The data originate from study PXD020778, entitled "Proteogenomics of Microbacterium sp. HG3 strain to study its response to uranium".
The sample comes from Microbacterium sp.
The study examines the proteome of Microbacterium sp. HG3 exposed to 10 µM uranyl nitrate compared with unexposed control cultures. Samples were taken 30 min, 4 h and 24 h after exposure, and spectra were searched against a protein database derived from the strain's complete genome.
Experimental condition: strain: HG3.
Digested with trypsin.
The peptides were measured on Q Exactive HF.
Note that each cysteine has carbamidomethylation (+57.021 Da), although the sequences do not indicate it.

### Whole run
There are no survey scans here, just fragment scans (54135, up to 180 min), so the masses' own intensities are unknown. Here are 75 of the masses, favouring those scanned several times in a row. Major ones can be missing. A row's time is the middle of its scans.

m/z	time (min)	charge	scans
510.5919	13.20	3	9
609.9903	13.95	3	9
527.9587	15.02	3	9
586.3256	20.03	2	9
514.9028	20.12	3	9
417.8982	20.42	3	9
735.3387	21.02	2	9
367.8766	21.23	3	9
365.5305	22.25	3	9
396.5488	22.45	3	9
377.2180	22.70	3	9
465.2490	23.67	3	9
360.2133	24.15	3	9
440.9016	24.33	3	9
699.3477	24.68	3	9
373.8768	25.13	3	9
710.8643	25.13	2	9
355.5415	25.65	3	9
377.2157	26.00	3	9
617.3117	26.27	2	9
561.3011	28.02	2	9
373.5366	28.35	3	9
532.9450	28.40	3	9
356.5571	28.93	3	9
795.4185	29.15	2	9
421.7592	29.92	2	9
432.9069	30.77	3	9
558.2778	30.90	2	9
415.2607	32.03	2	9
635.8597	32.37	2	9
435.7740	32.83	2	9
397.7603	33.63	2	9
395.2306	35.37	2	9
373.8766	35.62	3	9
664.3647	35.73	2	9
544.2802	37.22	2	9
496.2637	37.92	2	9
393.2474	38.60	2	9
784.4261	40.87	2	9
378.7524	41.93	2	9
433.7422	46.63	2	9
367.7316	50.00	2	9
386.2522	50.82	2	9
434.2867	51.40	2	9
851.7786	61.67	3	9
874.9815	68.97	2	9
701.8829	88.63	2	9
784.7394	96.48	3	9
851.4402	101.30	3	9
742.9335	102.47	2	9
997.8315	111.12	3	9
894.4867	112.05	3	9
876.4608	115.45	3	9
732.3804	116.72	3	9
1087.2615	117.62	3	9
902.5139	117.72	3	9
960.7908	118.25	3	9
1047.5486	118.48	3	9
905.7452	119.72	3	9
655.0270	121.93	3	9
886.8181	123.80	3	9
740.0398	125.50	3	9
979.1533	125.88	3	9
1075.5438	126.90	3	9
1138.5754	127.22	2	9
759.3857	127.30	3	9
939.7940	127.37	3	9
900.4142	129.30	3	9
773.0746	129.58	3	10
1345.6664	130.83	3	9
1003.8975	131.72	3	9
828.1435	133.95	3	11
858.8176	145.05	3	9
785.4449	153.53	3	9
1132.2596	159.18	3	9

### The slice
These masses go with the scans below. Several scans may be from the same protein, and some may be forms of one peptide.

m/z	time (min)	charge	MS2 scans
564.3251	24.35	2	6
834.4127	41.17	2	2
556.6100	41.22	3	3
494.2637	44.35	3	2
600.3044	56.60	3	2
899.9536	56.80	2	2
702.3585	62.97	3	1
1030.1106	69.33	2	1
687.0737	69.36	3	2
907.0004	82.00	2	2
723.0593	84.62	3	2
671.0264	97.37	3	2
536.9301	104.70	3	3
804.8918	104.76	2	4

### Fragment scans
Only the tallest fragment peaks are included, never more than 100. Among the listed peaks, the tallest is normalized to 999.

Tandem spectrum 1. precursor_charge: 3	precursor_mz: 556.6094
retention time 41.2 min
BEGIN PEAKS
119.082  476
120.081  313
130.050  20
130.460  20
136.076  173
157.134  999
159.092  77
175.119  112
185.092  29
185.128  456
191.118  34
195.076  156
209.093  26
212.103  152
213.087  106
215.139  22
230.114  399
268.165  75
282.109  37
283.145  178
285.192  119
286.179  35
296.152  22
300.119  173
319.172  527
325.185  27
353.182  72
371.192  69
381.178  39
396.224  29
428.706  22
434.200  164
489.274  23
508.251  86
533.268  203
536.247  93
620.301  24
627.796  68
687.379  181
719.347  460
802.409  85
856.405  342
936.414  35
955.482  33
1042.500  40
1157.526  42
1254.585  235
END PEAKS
What each peak is: 157.134 (a2), 159.092 (W immonium), 175.119 (y1), 185.092 (int PD-CO), 185.128 (b2), 209.093 (y4-NH3++), 212.103 (int TQ-H2O), 213.087 (int PD), 215.139 (int IT), 230.114 (int TQ), 268.165 (b3-H2O), 282.109 (int PDS-H2O), 286.179 (b3), 300.119 (int PDS), 319.172 (y3), 396.224 (b4-H2O), 428.706 (y7++), 434.200 (y4), 533.268 (y5), 536.247 (int PDSVH), 627.796 (y11++), 719.347 (y6), 856.405 (y7), 955.482 (y8), 1042.500 (y9), 1157.526 (y10), 1254.585 (y11)
Best hit: AITQPDSVHWVDGSR (uncertain); or ALTQPDSVHWVDGSR (uncertain)
Leucine and isoleucine cannot be told apart here.

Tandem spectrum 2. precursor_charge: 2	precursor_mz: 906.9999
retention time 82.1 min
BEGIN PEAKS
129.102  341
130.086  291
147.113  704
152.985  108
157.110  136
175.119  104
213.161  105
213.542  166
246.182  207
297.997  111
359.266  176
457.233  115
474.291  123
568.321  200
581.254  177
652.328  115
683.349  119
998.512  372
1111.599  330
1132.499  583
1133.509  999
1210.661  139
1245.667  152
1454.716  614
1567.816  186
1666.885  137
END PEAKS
What each peak is: 129.102 (y1-H2O), 130.086 (y1-NH3), 147.113 (y1), 213.161 (int IV), 246.182 (y2), 359.266 (y3), 457.233 (int IVED), 474.291 (y4), 568.321 (b5), 683.349 (b6), 998.512 (b9), 1111.599 (b10), 1210.661 (b11), 1245.667 (y11), 1567.816 (b14), 1666.885 (b15)
Best hit: RKPADDMAIIVEDLVK (secure)

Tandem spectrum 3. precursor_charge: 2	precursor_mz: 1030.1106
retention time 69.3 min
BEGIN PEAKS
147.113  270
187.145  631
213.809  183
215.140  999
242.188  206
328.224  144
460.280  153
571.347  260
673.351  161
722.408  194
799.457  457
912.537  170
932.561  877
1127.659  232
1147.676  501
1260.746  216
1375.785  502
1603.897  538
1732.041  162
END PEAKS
What each peak is: 147.113 (y1), 187.145 (a2), 215.140 (b2), 242.188 (y2-H2O), 328.224 (b3), 460.280 (y4), 571.347 (b5), 722.408 (y6), 799.457 (b7), 912.537 (b8), 1127.659 (b10), 1147.676 (y10), 1260.746 (y11), 1375.785 (y12), 1603.897 (y14)
Best hit: TLIKDLDISKPIYVEAIK (secure)

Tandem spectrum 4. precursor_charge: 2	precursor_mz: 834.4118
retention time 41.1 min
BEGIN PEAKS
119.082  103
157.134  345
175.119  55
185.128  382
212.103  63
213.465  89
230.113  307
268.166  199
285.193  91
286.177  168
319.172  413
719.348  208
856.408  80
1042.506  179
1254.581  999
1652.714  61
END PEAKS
What each peak is: 157.134 (a2), 175.119 (y1), 185.128 (b2), 212.103 (int TQ-H2O), 230.113 (int TQ), 268.166 (b3-H2O), 286.177 (b3), 319.172 (y3), 719.348 (y6), 856.408 (y7), 1042.506 (y9), 1254.581 (y11)
Best hit: AITQPDSVHWVDGSR (uncertain); or ALTQPDSVHWVDGSR (uncertain)
Leucine and isoleucine cannot be told apart here.

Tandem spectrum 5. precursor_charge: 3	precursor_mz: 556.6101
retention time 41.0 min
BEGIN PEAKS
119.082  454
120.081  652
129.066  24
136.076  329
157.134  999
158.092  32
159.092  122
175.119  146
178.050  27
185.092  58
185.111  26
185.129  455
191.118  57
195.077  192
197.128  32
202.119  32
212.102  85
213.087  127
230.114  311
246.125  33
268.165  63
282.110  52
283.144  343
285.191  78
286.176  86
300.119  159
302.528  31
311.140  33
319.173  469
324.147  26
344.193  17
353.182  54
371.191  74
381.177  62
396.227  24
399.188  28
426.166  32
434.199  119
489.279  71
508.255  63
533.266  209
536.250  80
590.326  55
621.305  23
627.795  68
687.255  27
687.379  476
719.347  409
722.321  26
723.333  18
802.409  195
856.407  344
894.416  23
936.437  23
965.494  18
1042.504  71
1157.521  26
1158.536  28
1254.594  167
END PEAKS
What each peak is: 157.134 (a2), 158.092 (y1-NH3), 159.092 (W immonium), 175.119 (y1), 185.092 (int PD-CO), 185.129 (b2), 202.119 (int TQ-CO), 212.102 (int TQ-H2O), 213.087 (int PD), 230.114 (int TQ), 268.165 (b3-H2O), 282.110 (int PDS-H2O), 286.176 (b3), 300.119 (int PDS), 319.173 (y3), 324.147 (int HW), 396.227 (b4-H2O), 399.188 (int PDSV), 434.199 (y4), 533.266 (y5), 536.250 (int PDSVH), 627.795 (y11++), 719.347 (y6), 722.321 (int PDSVHW), 856.407 (y7), 1042.504 (y9), 1254.594 (y11)
Best hit: AITQPDSVHWVDGSR (uncertain); or ALTQPDSVHWVDGSR (uncertain)
Leucine and isoleucine cannot be told apart here.

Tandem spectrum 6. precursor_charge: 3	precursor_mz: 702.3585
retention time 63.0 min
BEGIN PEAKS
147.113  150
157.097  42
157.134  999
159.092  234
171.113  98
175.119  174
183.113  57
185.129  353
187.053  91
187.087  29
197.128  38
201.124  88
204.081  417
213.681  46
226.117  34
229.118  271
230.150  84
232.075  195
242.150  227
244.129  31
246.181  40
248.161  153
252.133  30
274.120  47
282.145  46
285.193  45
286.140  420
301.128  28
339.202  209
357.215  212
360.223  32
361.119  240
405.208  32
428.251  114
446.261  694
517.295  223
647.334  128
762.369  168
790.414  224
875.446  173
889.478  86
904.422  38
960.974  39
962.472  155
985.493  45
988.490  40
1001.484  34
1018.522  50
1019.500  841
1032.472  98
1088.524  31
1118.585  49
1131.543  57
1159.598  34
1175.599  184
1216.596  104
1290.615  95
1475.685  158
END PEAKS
What each peak is: 147.113 (y1), 157.134 (a2), 159.092 (W immonium), 171.113 (int LG), 185.129 (b2), 201.124 (int VE-CO), 229.118 (int VE), 230.150 (y2-H2O), 242.150 (b3), 248.161 (y2), 274.120 (int SW), 428.251 (y4-H2O), 446.261 (y4), 517.295 (y5), 790.414 (y7), 889.478 (y8), 960.974 (y17++), 988.490 (b9), 1018.522 (y9), 1216.596 (b11)
Best hit: ALGAEQDRFVEVSWAPTTK (secure)

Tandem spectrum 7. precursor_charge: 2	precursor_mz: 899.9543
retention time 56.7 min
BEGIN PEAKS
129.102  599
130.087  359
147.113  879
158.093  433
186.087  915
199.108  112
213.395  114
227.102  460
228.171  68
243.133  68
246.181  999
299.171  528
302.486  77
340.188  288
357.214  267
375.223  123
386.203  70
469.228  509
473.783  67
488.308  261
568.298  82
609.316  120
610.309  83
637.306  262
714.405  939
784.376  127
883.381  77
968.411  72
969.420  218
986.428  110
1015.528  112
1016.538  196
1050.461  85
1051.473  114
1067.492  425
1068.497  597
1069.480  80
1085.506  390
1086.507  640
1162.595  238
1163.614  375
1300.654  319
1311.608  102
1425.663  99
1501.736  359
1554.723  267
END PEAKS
What each peak is: 129.102 (y1-H2O), 130.087 (y1-NH3), 147.113 (y1), 158.093 (a2), 186.087 (b2), 199.108 (int PE-CO), 227.102 (int PE), 228.171 (y2-H2O), 243.133 (int EL), 246.181 (y2), 299.171 (b3), 340.188 (int PEL), 357.214 (y3-H2O), 375.223 (y3), 386.203 (b4), 469.228 (int PELE), 488.308 (y4), 568.298 (int PELEV), 637.306 (b6), 714.405 (y6), 784.376 (b7), 968.411 (b9-H2O), 969.420 (b9-NH3), 986.428 (b9), 1015.528 (y9), 1067.492 (b10-H2O), 1085.506 (b10), 1162.595 (y10), 1311.608 (b12)
Best hit: NAISNHFDSVPELEVK (secure)

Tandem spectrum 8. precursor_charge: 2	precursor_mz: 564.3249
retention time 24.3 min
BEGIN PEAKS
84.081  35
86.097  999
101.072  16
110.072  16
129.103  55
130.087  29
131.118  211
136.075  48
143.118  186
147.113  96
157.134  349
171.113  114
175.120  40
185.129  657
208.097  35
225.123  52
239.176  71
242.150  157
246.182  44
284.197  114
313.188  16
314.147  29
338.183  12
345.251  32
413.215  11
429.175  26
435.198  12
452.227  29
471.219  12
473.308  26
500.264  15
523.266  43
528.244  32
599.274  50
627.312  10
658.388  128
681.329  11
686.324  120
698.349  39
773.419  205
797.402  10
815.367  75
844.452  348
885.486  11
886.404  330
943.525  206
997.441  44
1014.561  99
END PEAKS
What each peak is: 84.081 (K-NH3 immonium), 86.097 (L/I immonium), 101.072 (Q immonium), 129.103 (y1-H2O), 130.087 (y1-NH3), 143.118 (int AV-CO), 147.113 (y1), 157.134 (a2), 171.113 (int AV), 185.129 (b2), 246.182 (y2), 284.197 (b3), 314.147 (int GQQ), 345.251 (y3), 413.215 (int GQQV), 429.175 (int DGQQ), 473.308 (y4), 658.388 (y6), 773.419 (y7), 844.452 (y8), 943.525 (y9), 1014.561 (y10)
Best hit: IAVADGQQVVK (secure)
Probably co-isolated: LQAEYANYR, charge 2, m/z 564.28; its peaks: 175.120 (y1), 242.150 (b2), 313.188 (b3), 338.183 (y2), 452.227 (y3), 523.266 (y4), 686.324 (y5), 815.367 (y6), 886.404 (y7)

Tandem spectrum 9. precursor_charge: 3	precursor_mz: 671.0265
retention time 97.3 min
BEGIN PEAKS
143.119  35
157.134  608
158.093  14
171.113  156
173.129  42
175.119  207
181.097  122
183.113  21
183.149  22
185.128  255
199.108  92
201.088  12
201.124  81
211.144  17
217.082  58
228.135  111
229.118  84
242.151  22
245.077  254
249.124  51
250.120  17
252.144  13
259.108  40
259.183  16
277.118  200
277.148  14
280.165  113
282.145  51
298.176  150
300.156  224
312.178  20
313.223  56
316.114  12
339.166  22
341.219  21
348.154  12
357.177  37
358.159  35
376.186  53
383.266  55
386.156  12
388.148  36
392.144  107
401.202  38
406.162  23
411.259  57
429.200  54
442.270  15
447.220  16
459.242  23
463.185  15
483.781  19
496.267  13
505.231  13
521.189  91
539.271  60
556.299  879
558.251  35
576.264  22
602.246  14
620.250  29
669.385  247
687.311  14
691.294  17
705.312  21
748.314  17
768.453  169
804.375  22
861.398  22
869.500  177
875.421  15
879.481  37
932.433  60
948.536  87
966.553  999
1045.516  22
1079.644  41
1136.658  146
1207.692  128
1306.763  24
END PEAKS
What each peak is: 143.119 (int VA-CO), 157.134 (a2), 158.093 (y1-NH3), 171.113 (int VA), 173.129 (int TV-CO), 175.119 (y1), 181.097 (int PT-H2O), 183.113 (int TV-H2O), 183.149 (int LP-CO), 185.128 (b2), 199.108 (int PT), 201.124 (int TV), 211.144 (int LP), 217.082 (int DE-CO), 228.135 (int VAG), 229.118 (int LD), 242.151 (int AGL), 245.077 (int DE), 249.124 (int EF-CO), 259.108 (int EF-H2O), 277.118 (int EF), 280.165 (int PTV-H2O), 282.145 (b3-H2O), 298.176 (int PTV), 300.156 (b3), 312.178 (y2), 341.219 (int VAGL), 357.177 (int EVAG), 358.159 (int LDE), 376.186 (int FEV), 388.148 (int EFE-H2O), 392.144 (int DEF), 401.202 (a4), 406.162 (int EFE), 411.259 (int LPTV), 429.200 (b4), 459.242 (y3), 483.781 (y8++), 505.231 (int LDEF), 521.189 (int DEFE), 539.271 (y4-NH3), 556.299 (y4), 558.251 (b5-H2O), 576.264 (b5), 669.385 (y5), 705.312 (b6), 768.453 (y6), 804.375 (b7), 869.500 (y7), 875.421 (b8), 932.433 (b9), 948.536 (y8-H2O), 966.553 (y8), 1045.516 (b10), 1079.644 (y9), 1136.658 (y10), 1207.692 (y11), 1306.763 (y12)
Best hit: ALDEFEVAGLPTVIPFHR (uncertain); or ALDEFEVAGLPTVLPFHR (uncertain)
Leucine and isoleucine cannot be told apart here.

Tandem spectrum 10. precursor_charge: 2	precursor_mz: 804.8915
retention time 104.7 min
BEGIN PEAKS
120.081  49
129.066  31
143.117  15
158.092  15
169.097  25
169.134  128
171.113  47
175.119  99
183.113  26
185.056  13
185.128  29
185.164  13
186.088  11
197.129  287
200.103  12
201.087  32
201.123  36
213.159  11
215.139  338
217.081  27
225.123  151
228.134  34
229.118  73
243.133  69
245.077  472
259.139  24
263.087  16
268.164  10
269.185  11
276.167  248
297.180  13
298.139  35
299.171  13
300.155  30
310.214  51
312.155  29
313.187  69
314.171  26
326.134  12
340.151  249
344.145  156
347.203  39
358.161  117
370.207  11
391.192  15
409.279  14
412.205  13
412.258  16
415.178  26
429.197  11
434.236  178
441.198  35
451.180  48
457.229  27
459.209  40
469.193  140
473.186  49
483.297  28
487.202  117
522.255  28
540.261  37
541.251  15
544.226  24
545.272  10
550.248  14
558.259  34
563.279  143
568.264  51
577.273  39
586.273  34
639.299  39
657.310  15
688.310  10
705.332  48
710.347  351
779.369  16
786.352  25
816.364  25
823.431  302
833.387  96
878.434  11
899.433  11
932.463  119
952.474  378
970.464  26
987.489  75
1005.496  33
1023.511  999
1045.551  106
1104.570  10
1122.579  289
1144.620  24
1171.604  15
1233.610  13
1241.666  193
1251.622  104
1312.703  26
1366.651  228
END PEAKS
What each peak is: 120.081 (F immonium), 143.117 (int VA-CO), 158.092 (y1-NH3), 171.113 (int VA), 175.119 (y1), 201.087 (int AE), 201.123 (int LD-CO), 215.139 (a2), 217.081 (int ES), 225.123 (b2-H2O), 229.118 (int LD), 243.133 (b2), 245.077 (int DE), 259.139 (y2-NH3), 276.167 (y2), 300.155 (int EVA), 314.171 (int AEL), 326.134 (int DEV-H2O), 340.151 (b3-H2O), 344.145 (int DEV), 347.203 (y3), 358.161 (b3), 429.197 (int EVAE), 434.236 (y4), 457.229 (int LDEV), 459.209 (a4), 469.193 (b4-H2O), 487.202 (b4), 545.272 (y5-H2O), 563.279 (y5), 568.264 (b5-H2O), 586.273 (b5), 639.299 (b6-H2O), 657.310 (b6), 710.347 (y6), 786.352 (b7), 823.431 (y7), 899.433 (b8), 952.474 (y8), 1005.496 (y9-H2O), 1023.511 (y9), 1104.570 (y10-H2O), 1122.579 (y10), 1233.610 (y11-H2O), 1251.622 (y11), 1366.651 (y12)
Best hit: ELDEVAELFESATR (secure)

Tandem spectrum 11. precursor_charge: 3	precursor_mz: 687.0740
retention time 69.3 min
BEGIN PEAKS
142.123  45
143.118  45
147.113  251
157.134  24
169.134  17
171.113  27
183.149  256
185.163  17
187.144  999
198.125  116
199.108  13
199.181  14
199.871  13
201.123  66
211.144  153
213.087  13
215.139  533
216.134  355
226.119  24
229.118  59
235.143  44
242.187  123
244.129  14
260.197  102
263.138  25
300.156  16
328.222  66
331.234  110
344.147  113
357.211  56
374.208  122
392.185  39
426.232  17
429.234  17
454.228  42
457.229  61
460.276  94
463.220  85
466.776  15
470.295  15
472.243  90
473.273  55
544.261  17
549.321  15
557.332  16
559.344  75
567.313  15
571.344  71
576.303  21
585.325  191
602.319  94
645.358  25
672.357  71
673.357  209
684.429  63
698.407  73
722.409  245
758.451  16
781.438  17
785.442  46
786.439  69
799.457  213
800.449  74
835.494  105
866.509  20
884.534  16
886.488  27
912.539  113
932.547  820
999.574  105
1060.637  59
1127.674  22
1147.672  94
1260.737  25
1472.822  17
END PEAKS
Same neutral mass as scan 3, in a different charge state and at about the same time. The peaks in common include scan 3's b5, b7, b8, b10, y1, y4, y6 and y10.
What each peak is: 147.113 (y1), 183.149 (int PI-CO), 187.144 (a2), 198.125 (int SK-H2O), 201.123 (int IS), 211.144 (int PI), 215.139 (b2), 216.134 (int SK), 229.118 (int DL), 235.143 (int YV-CO), 242.187 (y2-H2O), 244.129 (int KD), 260.197 (y2), 263.138 (int YV), 300.156 (int VEA), 328.222 (b3), 331.234 (y3), 344.147 (int DLD), 357.211 (int IKD), 374.208 (int PIY), 392.185 (int YVE), 429.234 (int LDIS), 457.229 (int DLDI), 460.276 (y4), 463.220 (int YVEA), 466.776 (y8++), 470.295 (int LIKD), 472.243 (int KDLD), 473.273 (int PIYV), 559.344 (y5), 571.344 (b5), 602.319 (int PIYVE), 673.357 (int PIYVEA), 684.429 (b6), 722.409 (y6), 781.438 (b7-H2O), 799.457 (b7), 835.494 (y7), 912.539 (b8), 932.547 (y8), 999.574 (b9), 1060.637 (y9), 1127.674 (b10), 1147.672 (y10)
Best hit: TLIKDLDISKPIYVEAIK (secure)

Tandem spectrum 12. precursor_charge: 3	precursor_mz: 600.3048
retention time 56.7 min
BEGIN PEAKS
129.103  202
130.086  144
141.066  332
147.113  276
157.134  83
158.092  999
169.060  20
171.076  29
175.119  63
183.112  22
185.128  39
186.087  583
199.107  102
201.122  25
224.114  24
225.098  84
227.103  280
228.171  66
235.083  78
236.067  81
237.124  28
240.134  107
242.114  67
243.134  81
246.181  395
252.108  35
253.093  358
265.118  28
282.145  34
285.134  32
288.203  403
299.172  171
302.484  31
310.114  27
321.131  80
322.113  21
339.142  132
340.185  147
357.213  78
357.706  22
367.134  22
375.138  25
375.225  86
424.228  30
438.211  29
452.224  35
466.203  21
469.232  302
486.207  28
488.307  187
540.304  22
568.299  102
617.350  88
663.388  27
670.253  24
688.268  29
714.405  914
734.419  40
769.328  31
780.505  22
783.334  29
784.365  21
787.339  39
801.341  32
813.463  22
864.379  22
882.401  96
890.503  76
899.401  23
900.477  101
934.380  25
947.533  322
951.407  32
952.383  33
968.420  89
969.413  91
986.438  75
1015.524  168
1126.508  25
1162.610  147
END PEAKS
The same neutral mass as scan 7, at another charge and at about the same time. Recurring here: that scan's b9, y1, y2, y3, y4, y6, y9 and y10.
What each peak is: 129.103 (y1-H2O), 130.086 (y1-NH3), 147.113 (y1), 157.134 (int AI-CO), 158.092 (a2), 169.060 (b2-NH3), 183.112 (int IS-H2O), 185.128 (int AI), 186.087 (b2), 199.107 (int PE-CO), 201.122 (int IS), 224.114 (int NH-CO), 227.103 (int PE), 228.171 (y2-H2O), 243.134 (int EL), 246.181 (y2), 252.108 (int NH), 282.145 (b3-NH3), 285.134 (int HF), 299.172 (b3), 321.131 (int SNH-H2O), 339.142 (int SNH), 340.185 (int PEL), 357.213 (y3-H2O), 357.706 (y6++), 375.225 (y3), 452.224 (int ISNH), 469.232 (int PELE), 486.207 (int SNHF), 488.307 (y4), 568.299 (int PELEV), 617.350 (y5), 714.405 (y6), 813.463 (y7), 899.401 (b8), 968.420 (b9-H2O), 969.413 (b9-NH3), 986.438 (b9), 1015.524 (y9), 1162.610 (y10)
Best hit: NAISNHFDSVPELEVK (secure)

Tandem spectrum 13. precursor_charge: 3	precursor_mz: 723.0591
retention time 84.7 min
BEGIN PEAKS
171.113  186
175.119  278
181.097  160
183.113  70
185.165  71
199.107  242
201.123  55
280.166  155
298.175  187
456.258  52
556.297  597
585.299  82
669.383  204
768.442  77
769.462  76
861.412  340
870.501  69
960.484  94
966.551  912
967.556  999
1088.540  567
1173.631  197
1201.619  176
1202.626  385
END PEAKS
What each peak is: 171.113 (int VA), 175.119 (y1), 181.097 (int PT-H2O), 183.113 (int TV-H2O), 199.107 (int PT), 201.123 (int TV), 280.166 (int PTV-H2O), 298.175 (int PTV), 456.258 (b4), 556.297 (y4), 585.299 (b5), 669.383 (y5), 768.442 (y6), 861.412 (b7), 960.484 (b8), 966.551 (y8), 967.556 (y8 13C), 1088.540 (b10), 1173.631 (a11), 1201.619 (b11)
Best hit: RALDEFEVAGLPTVIPFHR (uncertain); or RALDEFEVAGLPTVLPFHR (uncertain)
Leucine and isoleucine cannot be told apart here.

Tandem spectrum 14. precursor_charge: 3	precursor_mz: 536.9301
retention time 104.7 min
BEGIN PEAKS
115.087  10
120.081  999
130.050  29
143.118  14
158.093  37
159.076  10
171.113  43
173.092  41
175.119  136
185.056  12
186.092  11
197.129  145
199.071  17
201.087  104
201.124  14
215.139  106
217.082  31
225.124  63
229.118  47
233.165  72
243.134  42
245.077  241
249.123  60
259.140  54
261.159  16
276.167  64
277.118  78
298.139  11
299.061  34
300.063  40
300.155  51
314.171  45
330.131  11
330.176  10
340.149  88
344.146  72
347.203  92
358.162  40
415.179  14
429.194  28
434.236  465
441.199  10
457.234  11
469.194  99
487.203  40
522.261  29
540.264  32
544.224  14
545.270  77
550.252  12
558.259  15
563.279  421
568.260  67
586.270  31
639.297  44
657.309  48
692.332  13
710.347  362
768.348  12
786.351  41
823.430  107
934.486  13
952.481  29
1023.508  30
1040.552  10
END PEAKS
The same neutral mass as scan 10, in a different charge state and at about the same time. The peaks in common include that scan's y2, y3, y4, y5, y6, y7, y8 and y9.
What each peak is: 120.081 (F immonium), 143.118 (int VA-CO), 158.093 (y1-NH3), 159.076 (int SA), 171.113 (int VA), 173.092 (int AT), 175.119 (y1), 199.071 (int ES-H2O), 201.087 (int AE), 201.124 (int LD-CO), 215.139 (a2), 217.082 (int ES), 225.124 (b2-H2O), 229.118 (int LD), 233.165 (int LF-CO), 243.134 (b2), 245.077 (int DE), 249.123 (int FE-CO), 259.140 (y2-NH3), 261.159 (int LF), 276.167 (y2), 277.118 (int FE), 300.155 (int EVA), 314.171 (int AEL), 330.176 (y3-NH3), 340.149 (b3-H2O), 344.146 (int DEV), 347.203 (y3), 358.162 (b3), 415.179 (int DEVA), 434.236 (y4), 469.194 (b4-H2O), 487.203 (b4), 545.270 (y5-H2O), 563.279 (y5), 568.260 (b5-H2O), 586.270 (b5), 639.297 (b6-H2O), 657.309 (b6), 692.332 (y6-H2O), 710.347 (y6), 768.348 (b7-H2O), 786.351 (b7), 823.430 (y7), 952.481 (y8), 1023.508 (y9)
Best hit: ELDEVAELFESATR (secure)

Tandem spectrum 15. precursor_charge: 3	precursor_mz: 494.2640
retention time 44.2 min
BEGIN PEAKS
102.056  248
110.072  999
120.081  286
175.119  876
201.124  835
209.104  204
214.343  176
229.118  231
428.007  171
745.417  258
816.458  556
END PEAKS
What each peak is: 102.056 (E immonium), 110.072 (H immonium), 175.119 (y1), 201.124 (a2), 209.104 (int AH), 229.118 (b2), 745.417 (y7), 816.458 (y8)
Best hit: VELDAHADALTAVR (probable)

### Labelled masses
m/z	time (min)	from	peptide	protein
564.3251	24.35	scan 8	IAVADGQQVVK	ATP-grasp domain-containing protein (A0ACD4B9M2)
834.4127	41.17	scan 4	AITQPDSVHWVDGSR (I or L uncertain)	-
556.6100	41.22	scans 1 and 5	AITQPDSVHWVDGSR (I or L uncertain)	-
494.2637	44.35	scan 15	VELDAHADALTAVR	-
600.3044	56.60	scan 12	NAISNHFDSVPELEVK	-
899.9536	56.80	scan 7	NAISNHFDSVPELEVK	-
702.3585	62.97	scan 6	ALGAEQDRFVEVSWAPTTK	-
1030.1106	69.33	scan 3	TLIKDLDISKPIYVEAIK	Succinate dehydrogenase iron-sulfur subunit (A0ACD4B9V7)
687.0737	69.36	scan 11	TLIKDLDISKPIYVEAIK	Succinate dehydrogenase iron-sulfur subunit (A0ACD4B9V7)
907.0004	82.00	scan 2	RKPADDMAIIVEDLVK	Cold shock domain-containing protein (A0ACD4B3U5)
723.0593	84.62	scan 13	RALDEFEVAGLPTVIPFHR (I or L uncertain)	ATP-grasp domain-containing protein (A0ACD4B9M2)
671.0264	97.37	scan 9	ALDEFEVAGLPTVIPFHR (I or L uncertain)	ATP-grasp domain-containing protein (A0ACD4B9M2)
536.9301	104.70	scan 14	ELDEVAELFESATR	ATP-grasp domain-containing protein (A0ACD4B9M2)
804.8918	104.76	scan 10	ELDEVAELFESATR	ATP-grasp domain-containing protein (A0ACD4B9M2)

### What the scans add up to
- Scans 8, 9, 10, 13 and 14: 4 peptides of ATP-grasp domain-containing protein (NMQ05_06350, A0ACD4B9M2, Microbacterium maritypicum). These scans cover residues 175-188, 405-423 and 533-543 of its 588 residues.